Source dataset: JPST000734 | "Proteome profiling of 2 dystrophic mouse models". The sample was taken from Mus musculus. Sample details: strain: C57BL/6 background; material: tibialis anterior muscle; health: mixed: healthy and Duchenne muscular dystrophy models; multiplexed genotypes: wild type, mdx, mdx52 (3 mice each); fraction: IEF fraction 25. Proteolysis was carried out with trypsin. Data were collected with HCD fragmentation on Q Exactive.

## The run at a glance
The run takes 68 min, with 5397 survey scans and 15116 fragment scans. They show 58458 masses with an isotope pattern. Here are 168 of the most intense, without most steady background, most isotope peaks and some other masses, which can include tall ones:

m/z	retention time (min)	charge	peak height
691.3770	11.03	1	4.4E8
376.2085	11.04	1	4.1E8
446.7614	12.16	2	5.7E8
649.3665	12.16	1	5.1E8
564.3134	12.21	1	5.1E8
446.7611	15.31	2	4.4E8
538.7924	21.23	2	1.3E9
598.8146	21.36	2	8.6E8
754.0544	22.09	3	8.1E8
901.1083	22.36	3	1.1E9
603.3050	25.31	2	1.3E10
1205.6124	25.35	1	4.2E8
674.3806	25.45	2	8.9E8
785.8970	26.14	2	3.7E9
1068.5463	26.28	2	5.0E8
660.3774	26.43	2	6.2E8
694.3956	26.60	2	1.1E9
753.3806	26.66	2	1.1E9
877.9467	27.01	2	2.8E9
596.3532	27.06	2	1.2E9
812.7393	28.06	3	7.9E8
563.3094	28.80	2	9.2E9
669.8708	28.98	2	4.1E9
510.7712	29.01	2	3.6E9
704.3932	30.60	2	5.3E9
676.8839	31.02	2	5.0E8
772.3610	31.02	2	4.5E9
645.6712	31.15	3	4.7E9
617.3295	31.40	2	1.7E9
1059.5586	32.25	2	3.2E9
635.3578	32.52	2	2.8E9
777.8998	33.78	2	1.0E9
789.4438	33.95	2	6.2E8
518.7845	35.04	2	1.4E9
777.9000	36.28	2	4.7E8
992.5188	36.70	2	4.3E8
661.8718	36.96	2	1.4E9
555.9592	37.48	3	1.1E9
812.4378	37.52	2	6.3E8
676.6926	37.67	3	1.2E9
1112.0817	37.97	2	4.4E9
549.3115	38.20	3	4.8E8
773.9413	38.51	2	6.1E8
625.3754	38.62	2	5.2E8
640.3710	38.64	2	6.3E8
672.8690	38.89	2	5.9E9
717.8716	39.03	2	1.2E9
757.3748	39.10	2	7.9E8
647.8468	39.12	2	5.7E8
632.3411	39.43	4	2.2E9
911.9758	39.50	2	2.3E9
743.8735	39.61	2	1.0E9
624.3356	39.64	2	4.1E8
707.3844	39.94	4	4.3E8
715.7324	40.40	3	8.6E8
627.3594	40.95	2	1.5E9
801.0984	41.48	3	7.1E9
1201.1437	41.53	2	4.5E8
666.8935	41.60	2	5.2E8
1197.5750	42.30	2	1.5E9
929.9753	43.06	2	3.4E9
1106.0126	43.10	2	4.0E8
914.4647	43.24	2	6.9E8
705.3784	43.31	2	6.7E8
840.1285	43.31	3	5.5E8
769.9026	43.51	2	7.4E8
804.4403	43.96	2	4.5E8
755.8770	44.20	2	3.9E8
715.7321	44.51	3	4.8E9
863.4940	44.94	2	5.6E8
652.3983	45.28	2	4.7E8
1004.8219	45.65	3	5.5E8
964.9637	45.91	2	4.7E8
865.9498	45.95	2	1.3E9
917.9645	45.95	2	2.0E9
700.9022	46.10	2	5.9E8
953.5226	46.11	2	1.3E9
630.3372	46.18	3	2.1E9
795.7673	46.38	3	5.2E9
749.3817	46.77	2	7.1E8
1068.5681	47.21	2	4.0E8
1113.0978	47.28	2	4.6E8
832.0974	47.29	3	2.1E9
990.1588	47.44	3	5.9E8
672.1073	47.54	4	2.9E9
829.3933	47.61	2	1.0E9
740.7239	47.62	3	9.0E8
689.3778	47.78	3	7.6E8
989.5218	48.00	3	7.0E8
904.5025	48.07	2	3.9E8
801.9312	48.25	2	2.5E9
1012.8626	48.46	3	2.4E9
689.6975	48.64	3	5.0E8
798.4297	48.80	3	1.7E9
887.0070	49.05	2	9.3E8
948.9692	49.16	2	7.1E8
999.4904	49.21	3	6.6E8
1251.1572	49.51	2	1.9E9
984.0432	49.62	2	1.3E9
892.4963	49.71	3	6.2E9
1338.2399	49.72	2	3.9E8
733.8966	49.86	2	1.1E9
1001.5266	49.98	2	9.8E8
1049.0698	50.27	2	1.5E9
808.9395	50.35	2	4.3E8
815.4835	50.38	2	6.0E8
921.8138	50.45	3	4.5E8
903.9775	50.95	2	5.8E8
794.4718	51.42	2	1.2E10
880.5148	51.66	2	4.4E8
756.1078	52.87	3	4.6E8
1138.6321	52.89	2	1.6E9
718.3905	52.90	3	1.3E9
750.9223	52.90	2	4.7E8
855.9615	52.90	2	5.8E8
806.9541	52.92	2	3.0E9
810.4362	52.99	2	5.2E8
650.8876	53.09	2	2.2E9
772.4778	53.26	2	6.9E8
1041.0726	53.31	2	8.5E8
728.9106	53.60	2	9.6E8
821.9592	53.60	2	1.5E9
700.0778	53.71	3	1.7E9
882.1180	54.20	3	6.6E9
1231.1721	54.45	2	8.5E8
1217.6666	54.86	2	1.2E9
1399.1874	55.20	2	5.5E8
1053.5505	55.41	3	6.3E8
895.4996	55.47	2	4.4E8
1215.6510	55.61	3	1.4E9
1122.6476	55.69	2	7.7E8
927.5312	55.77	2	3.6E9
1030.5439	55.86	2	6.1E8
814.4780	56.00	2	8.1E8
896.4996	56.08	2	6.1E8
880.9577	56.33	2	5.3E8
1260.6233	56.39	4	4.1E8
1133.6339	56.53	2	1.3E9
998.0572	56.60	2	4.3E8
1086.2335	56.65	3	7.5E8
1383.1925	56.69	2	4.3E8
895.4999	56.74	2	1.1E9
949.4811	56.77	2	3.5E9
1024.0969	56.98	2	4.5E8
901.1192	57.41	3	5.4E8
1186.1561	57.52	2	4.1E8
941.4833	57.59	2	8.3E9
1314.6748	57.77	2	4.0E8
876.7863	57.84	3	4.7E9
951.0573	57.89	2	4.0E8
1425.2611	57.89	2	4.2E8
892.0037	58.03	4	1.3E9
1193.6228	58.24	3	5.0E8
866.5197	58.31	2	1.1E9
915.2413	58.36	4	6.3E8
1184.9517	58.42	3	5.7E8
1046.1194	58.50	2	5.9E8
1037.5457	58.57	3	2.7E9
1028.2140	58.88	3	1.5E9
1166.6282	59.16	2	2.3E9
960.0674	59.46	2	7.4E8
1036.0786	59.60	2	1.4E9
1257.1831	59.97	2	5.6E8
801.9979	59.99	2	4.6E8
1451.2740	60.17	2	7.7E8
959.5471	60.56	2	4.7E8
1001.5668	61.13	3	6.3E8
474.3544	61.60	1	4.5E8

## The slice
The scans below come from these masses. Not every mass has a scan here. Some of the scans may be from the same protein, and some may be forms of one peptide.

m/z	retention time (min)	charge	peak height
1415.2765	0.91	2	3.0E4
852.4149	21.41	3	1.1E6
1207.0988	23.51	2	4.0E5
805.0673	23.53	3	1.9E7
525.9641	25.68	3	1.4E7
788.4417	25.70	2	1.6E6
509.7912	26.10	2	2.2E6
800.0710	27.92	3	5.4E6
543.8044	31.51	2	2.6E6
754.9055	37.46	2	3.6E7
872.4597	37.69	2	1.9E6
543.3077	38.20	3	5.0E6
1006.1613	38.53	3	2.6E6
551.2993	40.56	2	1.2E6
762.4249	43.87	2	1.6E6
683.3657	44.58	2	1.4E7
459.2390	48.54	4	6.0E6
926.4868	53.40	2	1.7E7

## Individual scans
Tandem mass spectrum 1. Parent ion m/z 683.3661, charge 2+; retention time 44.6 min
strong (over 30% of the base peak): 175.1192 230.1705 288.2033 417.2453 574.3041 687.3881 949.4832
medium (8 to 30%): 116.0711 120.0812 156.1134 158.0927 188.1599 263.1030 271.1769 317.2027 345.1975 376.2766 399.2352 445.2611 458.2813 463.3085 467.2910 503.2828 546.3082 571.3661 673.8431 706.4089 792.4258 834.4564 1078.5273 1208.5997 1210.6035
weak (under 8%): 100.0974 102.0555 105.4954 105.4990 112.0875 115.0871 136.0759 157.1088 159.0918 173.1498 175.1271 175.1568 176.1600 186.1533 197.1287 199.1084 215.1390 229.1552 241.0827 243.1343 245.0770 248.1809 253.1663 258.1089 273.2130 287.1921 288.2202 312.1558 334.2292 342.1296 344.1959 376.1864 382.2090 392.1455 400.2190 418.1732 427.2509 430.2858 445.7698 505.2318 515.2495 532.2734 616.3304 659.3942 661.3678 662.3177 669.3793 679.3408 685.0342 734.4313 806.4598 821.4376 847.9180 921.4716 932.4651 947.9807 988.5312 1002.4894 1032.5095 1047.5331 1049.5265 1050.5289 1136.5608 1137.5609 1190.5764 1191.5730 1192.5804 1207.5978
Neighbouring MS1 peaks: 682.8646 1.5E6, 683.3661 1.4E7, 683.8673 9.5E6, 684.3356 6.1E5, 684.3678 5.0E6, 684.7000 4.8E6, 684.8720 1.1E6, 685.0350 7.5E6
Interpreted peaks:
m/z 175.1192: y1+
m/z 288.2033: y2+
m/z 417.2453: y3+
m/z 532.2734: y4+
m/z 679.3408: y5+
m/z 792.4258: y6+
m/z 921.4716: y7+
m/z 1049.5265: y8+
m/z 317.2027: b1+
m/z 445.2611: b2+
m/z 574.3041: b3+
m/z 687.3881: b4+
m/z 834.4564: b5+
m/z 949.4832: b6+
m/z 1078.5273: b7+
m/z 157.1088: y1-H2O+
m/z 158.0927: y1-NH3+
m/z 271.1769: y2-NH3+
m/z 399.2352: y3-H2O+
m/z 400.2190: y3-NH3+
m/z 515.2495: y4-NH3+
m/z 662.3177: y5-NH3+
m/z 1032.5095: y8-NH3+
m/z 427.2509: b2-H2O+
m/z 669.3793: b4-H2O+
m/z 932.4651: b6-NH3+
m/z 546.3082: a3+
m/z 659.3942: a4+
m/z 806.4598: a5+
m/z 1050.5289: a7+
m/z 215.1390: int(EL-CO)
m/z 243.1343: int(EL)
m/z 245.0770: int(DE)
m/z 258.1089: int(QE)
m/z 263.1030: int(FD)
m/z 376.1864: int(LFD)
m/z 392.1455: int(FDE)
m/z 505.2318: int(ELFD)
m/z 102.0555: E immonium
m/z 112.0875: R-NH3 immonium
m/z 120.0812: F immonium
m/z 230.1705: tag ion
Call: [+229.1629]-SQELFDEIR
Probability correct: 0.99

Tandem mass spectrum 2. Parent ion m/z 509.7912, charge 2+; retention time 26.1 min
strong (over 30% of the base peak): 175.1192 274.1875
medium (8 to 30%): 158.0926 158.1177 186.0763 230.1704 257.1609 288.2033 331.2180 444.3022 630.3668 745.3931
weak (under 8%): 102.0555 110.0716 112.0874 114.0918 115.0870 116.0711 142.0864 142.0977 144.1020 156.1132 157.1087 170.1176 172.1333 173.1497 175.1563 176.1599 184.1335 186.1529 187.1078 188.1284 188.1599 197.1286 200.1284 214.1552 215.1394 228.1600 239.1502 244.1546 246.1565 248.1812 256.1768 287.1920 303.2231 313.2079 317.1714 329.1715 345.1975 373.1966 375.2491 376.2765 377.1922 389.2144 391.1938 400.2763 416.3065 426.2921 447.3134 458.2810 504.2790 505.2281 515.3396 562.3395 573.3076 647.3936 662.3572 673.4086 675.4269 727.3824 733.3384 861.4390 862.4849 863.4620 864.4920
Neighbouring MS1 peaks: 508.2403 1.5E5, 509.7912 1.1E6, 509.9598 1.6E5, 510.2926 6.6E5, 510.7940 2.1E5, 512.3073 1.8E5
Interpreted peaks:
m/z 175.1192: y1+
m/z 274.1875: y2+
m/z 389.2144: y3+
m/z 331.2180: b1+
m/z 444.3022: b2+
m/z 515.3396: b3+
m/z 630.3668: b4+
m/z 745.3931: b5+
m/z 157.1087: y1-H2O+
m/z 158.0926: y1-NH3+
m/z 256.1768: y2-H2O+
m/z 257.1609: y2-NH3+
m/z 426.2921: b2-H2O+
m/z 727.3824: b5-H2O+
m/z 303.2231: a1+
m/z 416.3065: a2+
m/z 112.0874: R-NH3 immonium
m/z 230.1704: tag ion
Call: [+229.1629]-TLADDVR
Probability correct: 0.98

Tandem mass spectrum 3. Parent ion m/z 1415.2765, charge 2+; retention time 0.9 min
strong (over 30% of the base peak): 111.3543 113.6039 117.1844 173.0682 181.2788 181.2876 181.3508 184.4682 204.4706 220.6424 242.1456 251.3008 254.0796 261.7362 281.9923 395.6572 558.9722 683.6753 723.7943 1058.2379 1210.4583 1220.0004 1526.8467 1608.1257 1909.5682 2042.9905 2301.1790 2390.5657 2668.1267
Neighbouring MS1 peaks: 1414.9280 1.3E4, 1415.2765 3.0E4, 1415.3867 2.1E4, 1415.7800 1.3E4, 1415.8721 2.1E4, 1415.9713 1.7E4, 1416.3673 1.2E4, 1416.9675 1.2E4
Interpreted peaks: -
Call: unassigned

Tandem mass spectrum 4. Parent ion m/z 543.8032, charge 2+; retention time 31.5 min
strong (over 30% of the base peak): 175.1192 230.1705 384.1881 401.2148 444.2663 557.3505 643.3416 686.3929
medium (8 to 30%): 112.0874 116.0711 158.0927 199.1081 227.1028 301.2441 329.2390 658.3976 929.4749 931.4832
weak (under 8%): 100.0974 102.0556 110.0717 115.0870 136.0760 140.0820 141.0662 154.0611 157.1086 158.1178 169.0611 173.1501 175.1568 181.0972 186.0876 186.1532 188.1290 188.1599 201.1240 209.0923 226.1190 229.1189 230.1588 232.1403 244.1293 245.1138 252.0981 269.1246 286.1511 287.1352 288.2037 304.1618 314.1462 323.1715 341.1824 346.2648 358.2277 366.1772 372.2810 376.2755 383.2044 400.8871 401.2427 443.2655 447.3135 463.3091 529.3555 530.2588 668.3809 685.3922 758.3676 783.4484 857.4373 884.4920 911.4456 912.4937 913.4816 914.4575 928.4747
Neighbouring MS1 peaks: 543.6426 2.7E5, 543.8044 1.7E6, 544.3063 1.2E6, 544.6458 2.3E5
Interpreted peaks:
m/z 175.1192: y1+
m/z 304.1618: y2+
m/z 401.2148: y3+
m/z 530.2588: y4+
m/z 643.3416: y5+
m/z 758.3676: y6+
m/z 329.2390: b1+
m/z 444.2663: b2+
m/z 557.3505: b3+
m/z 686.3929: b4+
m/z 783.4484: b5+
m/z 912.4937: b6+
m/z 157.1086: y1-H2O+
m/z 158.0927: y1-NH3+
m/z 286.1511: y2-H2O+
m/z 287.1352: y2-NH3+
m/z 383.2044: y3-H2O+
m/z 384.1881: y3-NH3+
m/z 668.3809: b4-H2O+
m/z 301.2441: a1+
m/z 529.3555: a3+
m/z 658.3976: a4+
m/z 884.4920: a6+
m/z 199.1081: int(EP-CO)
m/z 201.1240: int(DL-CO)
m/z 209.0923: int(EP-H2O)
m/z 227.1028: int(EP)
m/z 229.1189: int(DL)
m/z 102.0556: E immonium
m/z 112.0874: R-NH3 immonium
m/z 230.1705: tag ion
Call: [+229.1629]-VDLEPER
Probability correct: 0.99

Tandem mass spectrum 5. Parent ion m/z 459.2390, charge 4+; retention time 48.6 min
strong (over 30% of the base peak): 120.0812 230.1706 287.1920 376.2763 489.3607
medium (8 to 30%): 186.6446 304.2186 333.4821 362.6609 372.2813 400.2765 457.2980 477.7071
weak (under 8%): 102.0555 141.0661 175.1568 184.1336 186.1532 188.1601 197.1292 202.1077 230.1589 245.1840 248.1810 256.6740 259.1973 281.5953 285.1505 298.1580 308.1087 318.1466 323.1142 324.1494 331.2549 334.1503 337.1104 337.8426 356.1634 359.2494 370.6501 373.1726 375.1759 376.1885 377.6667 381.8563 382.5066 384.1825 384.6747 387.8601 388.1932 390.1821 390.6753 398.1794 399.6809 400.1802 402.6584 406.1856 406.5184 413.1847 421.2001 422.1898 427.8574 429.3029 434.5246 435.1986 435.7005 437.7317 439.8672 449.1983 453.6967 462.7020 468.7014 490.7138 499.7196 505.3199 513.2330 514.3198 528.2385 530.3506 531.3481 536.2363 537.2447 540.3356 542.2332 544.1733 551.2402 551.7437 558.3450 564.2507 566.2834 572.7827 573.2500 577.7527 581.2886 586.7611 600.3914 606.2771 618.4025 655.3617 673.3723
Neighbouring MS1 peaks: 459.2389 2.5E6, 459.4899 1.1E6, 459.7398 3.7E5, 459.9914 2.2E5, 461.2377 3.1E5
Interpreted peaks:
m/z 376.2763: y1+
m/z 489.3607: y2+
m/z 245.1840: y2++
m/z 618.4025: y3+
m/z 581.2886: y8++
m/z 287.1920: b1+
m/z 400.2765: b2+
m/z 457.2980: b3+
m/z 558.3450: b4+
m/z 673.3723: b5+
m/z 359.2494: y1-NH3+
m/z 600.3914: y3-H2O+
m/z 540.3356: b4-H2O+
m/z 655.3617: b5-H2O+
m/z 259.1973: a1+
m/z 372.2813: a2+
m/z 429.3029: a3+
m/z 530.3506: a4+
m/z 102.0555: E immonium
m/z 120.0812: F immonium
m/z 230.1706: tag ion
Call: [+229.1629]-GIGTDSAEFAELK[+229.1629] with a calcium ion in place of two protons (+37.947 Da); the site is not settled
Probability correct: 0.90

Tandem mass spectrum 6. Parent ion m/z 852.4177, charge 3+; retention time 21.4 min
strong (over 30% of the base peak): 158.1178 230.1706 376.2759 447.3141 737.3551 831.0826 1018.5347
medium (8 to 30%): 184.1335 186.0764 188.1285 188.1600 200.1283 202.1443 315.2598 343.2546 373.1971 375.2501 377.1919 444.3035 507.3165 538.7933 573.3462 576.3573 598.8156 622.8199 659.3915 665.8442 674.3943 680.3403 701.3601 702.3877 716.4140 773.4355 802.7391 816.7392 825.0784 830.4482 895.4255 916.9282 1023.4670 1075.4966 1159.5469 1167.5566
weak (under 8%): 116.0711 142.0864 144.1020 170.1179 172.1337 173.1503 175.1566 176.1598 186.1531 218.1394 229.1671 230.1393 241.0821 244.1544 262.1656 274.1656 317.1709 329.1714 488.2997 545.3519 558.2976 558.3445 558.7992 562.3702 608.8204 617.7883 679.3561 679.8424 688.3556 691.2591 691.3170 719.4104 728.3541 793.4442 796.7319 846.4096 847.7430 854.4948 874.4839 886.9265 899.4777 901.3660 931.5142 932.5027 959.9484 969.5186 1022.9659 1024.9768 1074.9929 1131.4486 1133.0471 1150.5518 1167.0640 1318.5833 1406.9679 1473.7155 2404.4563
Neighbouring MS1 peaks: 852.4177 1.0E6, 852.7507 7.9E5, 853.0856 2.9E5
Interpreted peaks:
m/z 376.2759: y1+
m/z 447.3141: y2+
m/z 576.3573: y3+
m/z 343.2546: b1+
m/z 444.3035: b2+
m/z 573.3462: b3+
m/z 702.3877: b4+
m/z 830.4482: b5+
m/z 558.2976: b7++
m/z 622.8199: b8++
m/z 679.8424: b9++
m/z 1473.7155: b10+
m/z 737.3551: b10++
m/z 916.9282: b15++
m/z 558.3445: y3-H2O+
m/z 659.3915: y4-CH4SO+
m/z 716.4140: y5-CH4SO+
m/z 773.4355: y6-CH4SO+
m/z 874.4839: y7-CH4SO+
m/z 1018.5347: y9-CH4SO+
m/z 969.5186: b6-NH3+
m/z 728.3541: b10-H2O++
m/z 315.2598: a1+
m/z 545.3519: a3+
m/z 674.3943: a4+
m/z 831.0826: prec-CH4SO+++
m/z 846.4096: prec-H2O+++
m/z 230.1706: tag ion
m/z 558.7992: b7++ iso1
m/z 680.3403: b9++ iso1
Call: [+229.1629]-ITEEQREENDSGTGGM[+15.9949]EAK[+229.1629]
Probability correct: 0.99

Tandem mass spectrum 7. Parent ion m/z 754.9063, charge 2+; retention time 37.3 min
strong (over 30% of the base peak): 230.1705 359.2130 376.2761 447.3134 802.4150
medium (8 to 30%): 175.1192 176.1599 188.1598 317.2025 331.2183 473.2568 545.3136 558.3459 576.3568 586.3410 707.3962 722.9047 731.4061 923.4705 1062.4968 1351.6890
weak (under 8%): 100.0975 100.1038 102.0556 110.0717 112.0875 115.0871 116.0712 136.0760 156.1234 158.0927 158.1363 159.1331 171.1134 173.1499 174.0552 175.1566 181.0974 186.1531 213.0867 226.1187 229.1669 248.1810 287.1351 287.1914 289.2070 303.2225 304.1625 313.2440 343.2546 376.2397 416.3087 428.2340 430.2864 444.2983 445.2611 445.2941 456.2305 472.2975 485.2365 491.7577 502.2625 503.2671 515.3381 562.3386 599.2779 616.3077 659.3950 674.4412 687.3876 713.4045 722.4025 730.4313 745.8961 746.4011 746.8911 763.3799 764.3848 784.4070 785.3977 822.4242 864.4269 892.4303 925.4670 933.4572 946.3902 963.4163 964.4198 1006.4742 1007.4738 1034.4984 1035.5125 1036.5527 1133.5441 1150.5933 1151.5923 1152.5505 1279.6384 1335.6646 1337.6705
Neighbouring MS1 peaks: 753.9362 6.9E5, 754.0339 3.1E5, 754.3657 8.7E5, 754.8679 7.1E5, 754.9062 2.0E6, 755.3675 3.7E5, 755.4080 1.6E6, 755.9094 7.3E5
Interpreted peaks:
m/z 376.2761: y1+
m/z 447.3134: y2+
m/z 576.3568: y3+
m/z 707.3962: y4+
m/z 822.4242: y5+
m/z 923.4705: y6+
m/z 1036.5527: y7+
m/z 1150.5933: y8+
m/z 359.2130: b1+
m/z 473.2568: b2+
m/z 586.3410: b3+
m/z 687.3876: b4+
m/z 802.4150: b5+
m/z 933.4572: b6+
m/z 1062.4968: b7+
m/z 1133.5441: b8+
m/z 430.2864: y2-NH3+
m/z 456.2305: b2-NH3+
m/z 784.4070: b5-H2O+
m/z 331.2183: a1+
m/z 445.2611: a2+
m/z 558.3459: a3+
m/z 659.3950: a4+
m/z 1034.4984: a7+
m/z 745.8961: prec-H2O++
m/z 102.0556: E immonium
m/z 230.1705: tag ion
m/z 1151.5923: y8+ iso1
Call: [+229.1629]-ENLTDMEAK[+229.1629]
Probability correct: 0.99

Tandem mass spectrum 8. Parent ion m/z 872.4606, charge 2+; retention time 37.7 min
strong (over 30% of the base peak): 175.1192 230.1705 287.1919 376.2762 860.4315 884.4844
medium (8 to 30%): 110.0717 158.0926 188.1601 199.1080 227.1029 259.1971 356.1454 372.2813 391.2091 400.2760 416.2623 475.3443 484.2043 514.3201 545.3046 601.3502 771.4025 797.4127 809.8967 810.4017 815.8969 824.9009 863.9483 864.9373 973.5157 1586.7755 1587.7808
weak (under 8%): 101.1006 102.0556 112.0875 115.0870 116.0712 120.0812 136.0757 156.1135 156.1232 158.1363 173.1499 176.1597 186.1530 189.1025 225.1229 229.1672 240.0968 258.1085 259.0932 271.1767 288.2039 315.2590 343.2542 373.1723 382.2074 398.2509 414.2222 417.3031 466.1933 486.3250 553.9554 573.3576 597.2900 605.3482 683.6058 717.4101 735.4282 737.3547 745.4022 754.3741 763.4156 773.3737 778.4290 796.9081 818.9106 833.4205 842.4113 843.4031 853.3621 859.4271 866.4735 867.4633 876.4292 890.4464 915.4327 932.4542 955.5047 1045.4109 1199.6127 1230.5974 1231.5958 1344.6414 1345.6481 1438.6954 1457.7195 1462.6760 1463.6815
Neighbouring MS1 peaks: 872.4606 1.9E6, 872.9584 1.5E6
Interpreted peaks:
m/z 175.1192: y1+
m/z 288.2039: y2+
m/z 416.2623: y3+
m/z 545.3046: y4+
m/z 771.4025: y6+
m/z 884.4844: y7+
m/z 1230.5974: y11+
m/z 1344.6414: y12+
m/z 1457.7195: y13+
m/z 287.1919: b1+
m/z 400.2760: b2+
m/z 514.3201: b3+
m/z 601.3502: b4+
m/z 745.4022: b6+
m/z 860.4315: b7+
m/z 973.5157: b8+
m/z 1199.6127: b10+
m/z 158.0926: y1-NH3+
m/z 271.1767: y2-NH3+
m/z 398.2509: y3-H2O+
m/z 754.3741: y6-NH3+
m/z 866.4735: y7-H2O+
m/z 867.4633: y7-NH3+
m/z 843.4031: b7-NH3+
m/z 955.5047: b8-H2O+
m/z 1438.6954: b12-H2O+
m/z 259.1971: a1+
m/z 372.2813: a2+
m/z 486.3250: a3+
m/z 573.3576: a4+
m/z 717.4101: a6+
m/z 863.9483: prec-NH3++
m/z 199.1080: int(PE-CO)
m/z 227.1029: int(PE)
m/z 240.0968: int(EQ-H2O)
m/z 258.1085: int(EQ)
m/z 259.0932: int(EE)
m/z 356.1454: int(PEE)
m/z 373.1723: int(GSDL)
m/z 484.2043: int(PEEQ)
m/z 597.2900: int(PEEQL)
m/z 102.0556: E immonium
m/z 112.0875: R-NH3 immonium
m/z 230.1705: tag ion
m/z 1345.6481: y12+ iso1
Call: [+229.1629]-GINSGSDLPEEQLR
Probability correct: 0.99

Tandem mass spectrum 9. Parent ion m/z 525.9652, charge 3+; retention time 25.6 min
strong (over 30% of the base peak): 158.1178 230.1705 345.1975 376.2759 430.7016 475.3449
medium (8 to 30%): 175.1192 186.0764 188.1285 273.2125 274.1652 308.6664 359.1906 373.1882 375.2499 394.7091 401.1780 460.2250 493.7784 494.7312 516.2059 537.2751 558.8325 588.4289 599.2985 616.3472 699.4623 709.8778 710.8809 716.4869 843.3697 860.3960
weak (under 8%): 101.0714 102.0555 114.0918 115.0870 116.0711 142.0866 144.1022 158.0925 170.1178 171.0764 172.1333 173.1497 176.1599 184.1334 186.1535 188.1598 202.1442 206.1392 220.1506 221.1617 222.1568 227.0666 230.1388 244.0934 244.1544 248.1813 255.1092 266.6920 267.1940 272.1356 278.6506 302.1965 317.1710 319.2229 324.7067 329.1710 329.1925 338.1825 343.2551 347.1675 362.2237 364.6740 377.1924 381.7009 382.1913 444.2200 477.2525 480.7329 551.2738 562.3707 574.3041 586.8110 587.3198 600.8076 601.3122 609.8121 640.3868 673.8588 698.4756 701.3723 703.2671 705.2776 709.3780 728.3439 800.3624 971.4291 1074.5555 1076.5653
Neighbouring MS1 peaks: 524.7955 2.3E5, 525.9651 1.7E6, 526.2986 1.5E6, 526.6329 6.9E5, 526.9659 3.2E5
Interpreted peaks:
m/z 376.2759: y1+
m/z 475.3449: y2+
m/z 588.4289: y3+
m/z 716.4869: y4+
m/z 558.8325: y7++
m/z 616.3472: y8++
m/z 345.1975: b1+
m/z 460.2250: b2+
m/z 308.6664: b3++
m/z 373.1882: b4++
m/z 860.3960: b5+
m/z 430.7016: b5++
m/z 494.7312: b6++
m/z 551.2738: b7++
m/z 600.8076: b8++
m/z 698.4756: y4-H2O+
m/z 699.4623: y4-NH3+
m/z 599.2985: b3-NH3+
m/z 728.3439: b4-NH3+
m/z 364.6740: b4-NH3++
m/z 843.3697: b5-NH3+
m/z 971.4291: b6-NH3+
m/z 244.0934: int(DQ)
m/z 272.1356: int(DR)
m/z 401.1780: int(DRE)
m/z 516.2059: int(DRED)
m/z 101.0714: Q immonium
m/z 102.0555: E immonium
m/z 230.1705: tag ion
m/z 601.3122: b8++ iso1
Call: [+229.1629]-DDREDQLVK[+229.1629]
Probability correct: 0.99

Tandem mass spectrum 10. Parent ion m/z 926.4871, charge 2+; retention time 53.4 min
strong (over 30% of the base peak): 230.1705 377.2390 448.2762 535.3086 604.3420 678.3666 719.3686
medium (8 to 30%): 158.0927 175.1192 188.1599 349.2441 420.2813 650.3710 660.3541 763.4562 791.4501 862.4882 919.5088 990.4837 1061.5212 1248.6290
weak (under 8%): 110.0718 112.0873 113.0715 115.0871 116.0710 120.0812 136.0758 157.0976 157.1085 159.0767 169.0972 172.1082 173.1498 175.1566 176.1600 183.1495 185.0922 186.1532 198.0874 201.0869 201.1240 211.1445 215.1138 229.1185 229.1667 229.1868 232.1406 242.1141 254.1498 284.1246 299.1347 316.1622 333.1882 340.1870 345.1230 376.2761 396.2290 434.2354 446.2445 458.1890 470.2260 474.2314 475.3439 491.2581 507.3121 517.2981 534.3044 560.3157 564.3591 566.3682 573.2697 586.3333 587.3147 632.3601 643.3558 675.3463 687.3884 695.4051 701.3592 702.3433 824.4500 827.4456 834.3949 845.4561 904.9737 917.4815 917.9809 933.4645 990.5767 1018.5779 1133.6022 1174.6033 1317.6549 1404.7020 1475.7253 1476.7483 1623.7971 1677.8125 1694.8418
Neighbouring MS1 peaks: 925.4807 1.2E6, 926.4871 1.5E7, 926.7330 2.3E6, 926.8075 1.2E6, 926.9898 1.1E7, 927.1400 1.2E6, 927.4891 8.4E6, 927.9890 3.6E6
Interpreted peaks:
m/z 175.1192: y1+
m/z 232.1406: y2+
m/z 333.1882: y3+
m/z 434.2354: y4+
m/z 491.2581: y5+
m/z 604.3420: y6+
m/z 719.3686: y7+
m/z 834.3949: y8+
m/z 933.4645: y9+
m/z 990.4837: y10+
m/z 1061.5212: y11+
m/z 1174.6033: y12+
m/z 1317.6549: y13+
m/z 1404.7020: y14+
m/z 1475.7253: y15+
m/z 377.2390: b1+
m/z 448.2762: b2+
m/z 535.3086: b3+
m/z 678.3666: b4+
m/z 791.4501: b5+
m/z 862.4882: b6+
m/z 919.5088: b7+
m/z 1018.5779: b8+
m/z 1133.6022: b9+
m/z 1248.6290: b10+
m/z 157.1085: y1-H2O+
m/z 158.0927: y1-NH3+
m/z 215.1138: y2-NH3+
m/z 316.1622: y3-NH3+
m/z 474.2314: y5-NH3+
m/z 586.3333: y6-H2O+
m/z 587.3147: y6-NH3+
m/z 701.3592: y7-H2O+
m/z 702.3433: y7-NH3+
m/z 517.2981: b3-H2O+
m/z 660.3541: b4-H2O+
m/z 349.2441: a1+
m/z 420.2813: a2+
m/z 507.3121: a3+
m/z 650.3710: a4+
m/z 763.4562: a5+
m/z 990.5767: a8+
m/z 917.4815: prec-H2O++
m/z 917.9809: prec-NH3++
m/z 157.0976: int(GV)
m/z 159.0767: int(AS)
m/z 201.1240: int(DL-CO)
m/z 229.1185: int(DL)
m/z 112.0873: R-NH3 immonium
m/z 120.0812: F immonium
m/z 230.1705: tag ion
Call: [+229.1629]-FASE[+14.0157]IAGVDDLGTTGR
Probability correct: 0.90

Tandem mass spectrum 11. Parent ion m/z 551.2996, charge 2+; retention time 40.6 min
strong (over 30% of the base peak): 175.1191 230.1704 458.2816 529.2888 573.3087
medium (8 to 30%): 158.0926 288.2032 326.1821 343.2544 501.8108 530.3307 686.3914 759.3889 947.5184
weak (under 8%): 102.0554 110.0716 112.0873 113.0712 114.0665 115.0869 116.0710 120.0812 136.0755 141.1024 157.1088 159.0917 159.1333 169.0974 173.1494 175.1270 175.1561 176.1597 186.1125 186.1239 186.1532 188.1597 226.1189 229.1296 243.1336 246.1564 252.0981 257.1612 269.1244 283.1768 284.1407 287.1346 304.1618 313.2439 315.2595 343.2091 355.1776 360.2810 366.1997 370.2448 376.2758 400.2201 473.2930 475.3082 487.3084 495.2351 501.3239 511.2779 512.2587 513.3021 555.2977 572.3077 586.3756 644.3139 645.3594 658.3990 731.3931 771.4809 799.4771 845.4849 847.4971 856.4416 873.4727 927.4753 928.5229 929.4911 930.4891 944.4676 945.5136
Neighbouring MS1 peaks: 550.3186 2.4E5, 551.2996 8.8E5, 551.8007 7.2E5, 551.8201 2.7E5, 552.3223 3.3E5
Interpreted peaks:
m/z 175.1191: y1+
m/z 246.1564: y2+
m/z 343.2091: y3+
m/z 529.2888: y4+
m/z 644.3139: y5+
m/z 343.2544: b1+
m/z 458.2816: b2+
m/z 573.3087: b3+
m/z 759.3889: b4+
m/z 856.4416: b5+
m/z 927.4753: b6+
m/z 157.1088: y1-H2O+
m/z 158.0926: y1-NH3+
m/z 229.1296: y2-NH3+
m/z 326.1821: y3-NH3+
m/z 511.2779: y4-H2O+
m/z 512.2587: y4-NH3+
m/z 555.2977: b3-H2O+
m/z 315.2595: a1+
m/z 731.3931: a4+
m/z 141.1024: int(PA-CO)
m/z 169.0974: int(PA)
m/z 284.1407: int(WP)
m/z 355.1776: int(WPA)
m/z 112.0873: R-NH3 immonium
m/z 159.0917: W immonium
m/z 230.1704: tag ion
Call: [+229.1629]-LDDWPAR
Probability correct: 0.99

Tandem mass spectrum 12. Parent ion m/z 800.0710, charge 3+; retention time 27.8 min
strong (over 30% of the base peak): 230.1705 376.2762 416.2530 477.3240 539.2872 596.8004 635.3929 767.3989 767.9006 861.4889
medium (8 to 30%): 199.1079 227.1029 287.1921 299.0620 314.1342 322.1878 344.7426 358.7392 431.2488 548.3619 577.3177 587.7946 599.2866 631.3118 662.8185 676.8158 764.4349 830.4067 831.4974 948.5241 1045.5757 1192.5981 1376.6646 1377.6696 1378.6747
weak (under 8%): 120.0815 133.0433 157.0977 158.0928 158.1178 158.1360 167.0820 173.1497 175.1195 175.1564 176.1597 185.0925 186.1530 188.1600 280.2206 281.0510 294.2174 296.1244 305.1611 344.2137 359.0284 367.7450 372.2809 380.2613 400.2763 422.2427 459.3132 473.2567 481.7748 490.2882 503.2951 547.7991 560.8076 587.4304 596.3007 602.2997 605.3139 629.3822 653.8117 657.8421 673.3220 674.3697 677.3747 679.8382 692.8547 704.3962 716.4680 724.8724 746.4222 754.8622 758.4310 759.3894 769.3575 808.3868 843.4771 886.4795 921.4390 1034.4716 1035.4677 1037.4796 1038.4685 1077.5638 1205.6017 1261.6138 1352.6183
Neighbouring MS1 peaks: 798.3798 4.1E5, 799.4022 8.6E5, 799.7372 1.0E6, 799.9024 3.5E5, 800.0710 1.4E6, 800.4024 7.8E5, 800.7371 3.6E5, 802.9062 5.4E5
Interpreted peaks:
m/z 376.2762: y1+
m/z 477.3240: y2+
m/z 548.3619: y3+
m/z 635.3929: y4+
m/z 764.4349: y5+
m/z 861.4889: y6+
m/z 431.2488: y6++
m/z 948.5241: y7+
m/z 1045.5757: y8+
m/z 1205.6017: y9+
m/z 587.4304: b1+
m/z 294.2174: b1++
m/z 716.4680: b2+
m/z 358.7392: b2++
m/z 831.4974: b3+
m/z 416.2530: b3++
m/z 481.7748: b4++
m/z 1077.5638: b5+
m/z 539.2872: b5++
m/z 1192.5981: b6+
m/z 596.8004: b6++
m/z 1352.6183: b7+
m/z 676.8158: b7++
m/z 459.3132: y2-H2O+
m/z 746.4222: y5-H2O+
m/z 843.4771: y6-H2O+
m/z 422.2427: y6-H2O++
m/z 473.2567: b4-NH3++
m/z 587.7946: b6-H2O++
m/z 808.3868: b10-H2O++
m/z 157.0977: int(PS-CO)
m/z 167.0820: int(PS-H2O)
m/z 185.0925: int(PS)
m/z 199.1079: int(PE-CO)
m/z 227.1029: int(PE)
m/z 296.1244: int(SPE-H2O)
m/z 314.1342: int(SPE)
m/z 133.0433: C(cam) immonium
m/z 230.1705: tag ion
Call: [+229.1629]-K[+229.1629]EDMDDC[+57.0215]PSPESATK[+229.1629] with an M+1 precursor
Probability correct: 0.99

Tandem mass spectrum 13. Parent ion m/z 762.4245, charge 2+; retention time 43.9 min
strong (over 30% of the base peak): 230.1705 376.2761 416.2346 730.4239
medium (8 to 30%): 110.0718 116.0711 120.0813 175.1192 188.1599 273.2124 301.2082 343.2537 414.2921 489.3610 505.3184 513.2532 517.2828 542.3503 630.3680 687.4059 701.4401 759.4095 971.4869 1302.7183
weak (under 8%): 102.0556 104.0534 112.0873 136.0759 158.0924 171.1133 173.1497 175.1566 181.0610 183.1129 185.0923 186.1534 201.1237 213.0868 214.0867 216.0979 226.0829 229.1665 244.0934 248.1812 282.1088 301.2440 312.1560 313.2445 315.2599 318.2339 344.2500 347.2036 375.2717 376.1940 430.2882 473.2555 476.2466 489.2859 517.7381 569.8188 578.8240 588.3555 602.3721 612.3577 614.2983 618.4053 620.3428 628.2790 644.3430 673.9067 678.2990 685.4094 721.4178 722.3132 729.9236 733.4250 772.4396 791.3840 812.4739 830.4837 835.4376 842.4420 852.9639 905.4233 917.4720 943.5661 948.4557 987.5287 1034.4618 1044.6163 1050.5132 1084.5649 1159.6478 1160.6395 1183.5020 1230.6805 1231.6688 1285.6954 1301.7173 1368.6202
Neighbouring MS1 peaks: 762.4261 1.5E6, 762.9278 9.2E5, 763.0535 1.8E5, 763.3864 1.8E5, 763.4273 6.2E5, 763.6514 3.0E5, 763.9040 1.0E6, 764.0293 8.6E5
Interpreted peaks:
m/z 376.2761: y1+
m/z 489.3610: y2+
m/z 618.4053: y3+
m/z 301.2082: b1+
m/z 416.2346: b2+
m/z 517.2828: b3+
m/z 630.3680: b4+
m/z 759.4095: b5+
m/z 701.4401: y4-CH4SO+
m/z 830.4837: y5-CH4SO+
m/z 943.5661: y6-CH4SO+
m/z 1044.6163: y7-CH4SO+
m/z 1159.6478: y8-CH4SO+
m/z 612.3577: b4-H2O+
m/z 842.4420: b6-CH4SO+
m/z 971.4869: b7-CH4SO+
m/z 273.2124: a1+
m/z 489.2859: a3+
m/z 602.3721: a4+
m/z 730.4239: prec-CH4SO++
m/z 102.0556: E immonium
m/z 104.0534: M immonium
m/z 230.1705: tag ion
Call: [+229.1629]-ADTLEM[+15.9949]ELK[+229.1629]
Probability correct: 0.99
Probable co-eluting peptide: [+229.1629]-IAFGGEMDEATR, charge 2, m/z 763.38; its peaks: y1+ 175.1192, y3+ 347.2036, b2+ 414.2921, y4+ 476.2466, y6+ 722.3132, b8+ 1050.5132, y11+ 1183.5020

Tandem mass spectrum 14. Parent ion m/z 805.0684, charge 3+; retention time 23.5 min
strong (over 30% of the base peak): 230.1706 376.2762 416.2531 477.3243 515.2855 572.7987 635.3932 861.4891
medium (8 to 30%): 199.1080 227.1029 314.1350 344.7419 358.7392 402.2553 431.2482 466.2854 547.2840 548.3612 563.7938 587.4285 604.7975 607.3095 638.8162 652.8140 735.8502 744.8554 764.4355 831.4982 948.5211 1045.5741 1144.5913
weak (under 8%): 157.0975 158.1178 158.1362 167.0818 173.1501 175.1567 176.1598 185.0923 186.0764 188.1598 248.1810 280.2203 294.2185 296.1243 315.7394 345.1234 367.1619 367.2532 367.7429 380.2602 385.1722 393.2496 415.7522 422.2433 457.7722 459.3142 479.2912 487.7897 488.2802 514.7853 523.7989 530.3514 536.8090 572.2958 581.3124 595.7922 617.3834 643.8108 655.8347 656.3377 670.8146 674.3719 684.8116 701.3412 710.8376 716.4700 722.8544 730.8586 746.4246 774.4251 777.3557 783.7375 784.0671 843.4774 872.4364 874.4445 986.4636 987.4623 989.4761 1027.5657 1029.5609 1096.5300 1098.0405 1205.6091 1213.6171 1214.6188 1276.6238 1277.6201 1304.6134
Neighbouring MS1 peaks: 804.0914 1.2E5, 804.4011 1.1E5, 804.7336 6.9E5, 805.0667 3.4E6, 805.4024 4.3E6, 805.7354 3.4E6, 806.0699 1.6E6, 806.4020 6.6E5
Interpreted peaks:
m/z 376.2762: y1+
m/z 477.3243: y2+
m/z 548.3612: y3+
m/z 635.3932: y4+
m/z 764.4355: y5+
m/z 861.4891: y6+
m/z 431.2482: y6++
m/z 948.5211: y7+
m/z 1045.5741: y8+
m/z 1205.6091: y9+
m/z 587.4285: b1+
m/z 294.2185: b1++
m/z 716.4700: b2+
m/z 358.7392: b2++
m/z 831.4982: b3+
m/z 416.2531: b3++
m/z 547.2840: b5++
m/z 604.7975: b6++
m/z 684.8116: b7++
m/z 459.3142: y2-H2O+
m/z 530.3514: y3-H2O+
m/z 617.3834: y4-H2O+
m/z 746.4246: y5-H2O+
m/z 843.4774: y6-H2O+
m/z 422.2433: y6-H2O++
m/z 1027.5657: y8-H2O+
m/z 1029.5609: b5-CH4SO+
m/z 1144.5913: b6-CH4SO+
m/z 595.7922: b6-H2O++
m/z 1304.6134: b7-CH4SO+
m/z 783.7375: prec-CH4SO+++
m/z 157.0975: int(PS-CO)
m/z 167.0818: int(PS-H2O)
m/z 185.0923: int(PS)
m/z 199.1080: int(PE-CO)
m/z 227.1029: int(PE)
m/z 296.1243: int(SPE-H2O)
m/z 314.1350: int(SPE)
m/z 345.1234: int(C[+57.0215]PS)
m/z 385.1722: int(PESA)
m/z 230.1706: tag ion
m/z 784.0671: prec-CH4SO+++ iso1
Call: [+229.1629]-K[+229.1629]EDM[+15.9949]DDC[+57.0215]PSPESATK[+229.1629]
Probability correct: 0.99

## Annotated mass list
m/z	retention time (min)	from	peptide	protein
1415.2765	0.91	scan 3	unlabelled	-
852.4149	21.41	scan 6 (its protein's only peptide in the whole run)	[+229.1629]-ITEEQREENDSGTGGM[+15.9949]EAK[+229.1629]	Syne2 (rests on one peptide)
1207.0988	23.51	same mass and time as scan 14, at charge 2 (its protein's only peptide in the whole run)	[+229.1629]-K[+229.1629]EDM[+15.9949]DDC[+57.0215]PSPESATK[+229.1629]	Tacc2 (rests on one peptide)
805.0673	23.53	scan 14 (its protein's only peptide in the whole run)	[+229.1629]-K[+229.1629]EDM[+15.9949]DDC[+57.0215]PSPESATK[+229.1629]	Tacc2 (rests on one peptide)
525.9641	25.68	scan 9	[+229.1629]-DDREDQLVK[+229.1629]	Clip1
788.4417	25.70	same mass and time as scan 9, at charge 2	[+229.1629]-DDREDQLVK[+229.1629]	Clip1
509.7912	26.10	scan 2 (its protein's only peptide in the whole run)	[+229.1629]-TLADDVR	Diaph2 (rests on one peptide)
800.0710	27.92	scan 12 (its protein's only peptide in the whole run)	[+229.1629]-K[+229.1629]EDMDDC[+57.0215]PSPESATK[+229.1629] with an M+1 precursor	Tacc2 (rests on one peptide)
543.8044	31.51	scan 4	[+229.1629]-VDLEPER	Rap2c
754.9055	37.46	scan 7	[+229.1629]-ENLTDMEAK[+229.1629]	Clip1
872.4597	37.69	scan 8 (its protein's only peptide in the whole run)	[+229.1629]-GINSGSDLPEEQLR	Cyth4 (rests on one peptide)
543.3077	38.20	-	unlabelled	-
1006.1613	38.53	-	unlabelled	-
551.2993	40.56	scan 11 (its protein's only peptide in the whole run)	[+229.1629]-LDDWPAR	Ifit2 (rests on one peptide)
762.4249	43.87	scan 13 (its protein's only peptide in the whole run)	[+229.1629]-ADTLEM[+15.9949]ELK[+229.1629]	Mad1l1 (rests on one peptide)
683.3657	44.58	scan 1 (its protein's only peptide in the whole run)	[+229.1629]-SQELFDEIR	Nr3c1 (rests on one peptide)
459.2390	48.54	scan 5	[+229.1629]-GIGTDSAEFAELK[+229.1629] plus a calcium ion in place of two protons (+37.947 Da), site not determined	Clip1
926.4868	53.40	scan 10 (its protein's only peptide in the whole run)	[+229.1629]-FASE[+14.0157]IAGVDDLGTTGR	Ndufs1 (rests on one peptide)

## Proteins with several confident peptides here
- Scans 5, 7 and 9: 3 peptides of CAP-Gly domain-containing linker protein 1 (Clip1, Q922J3). These scans cover residues 601-613, 853-861 and 866-874 of its 1391 residues.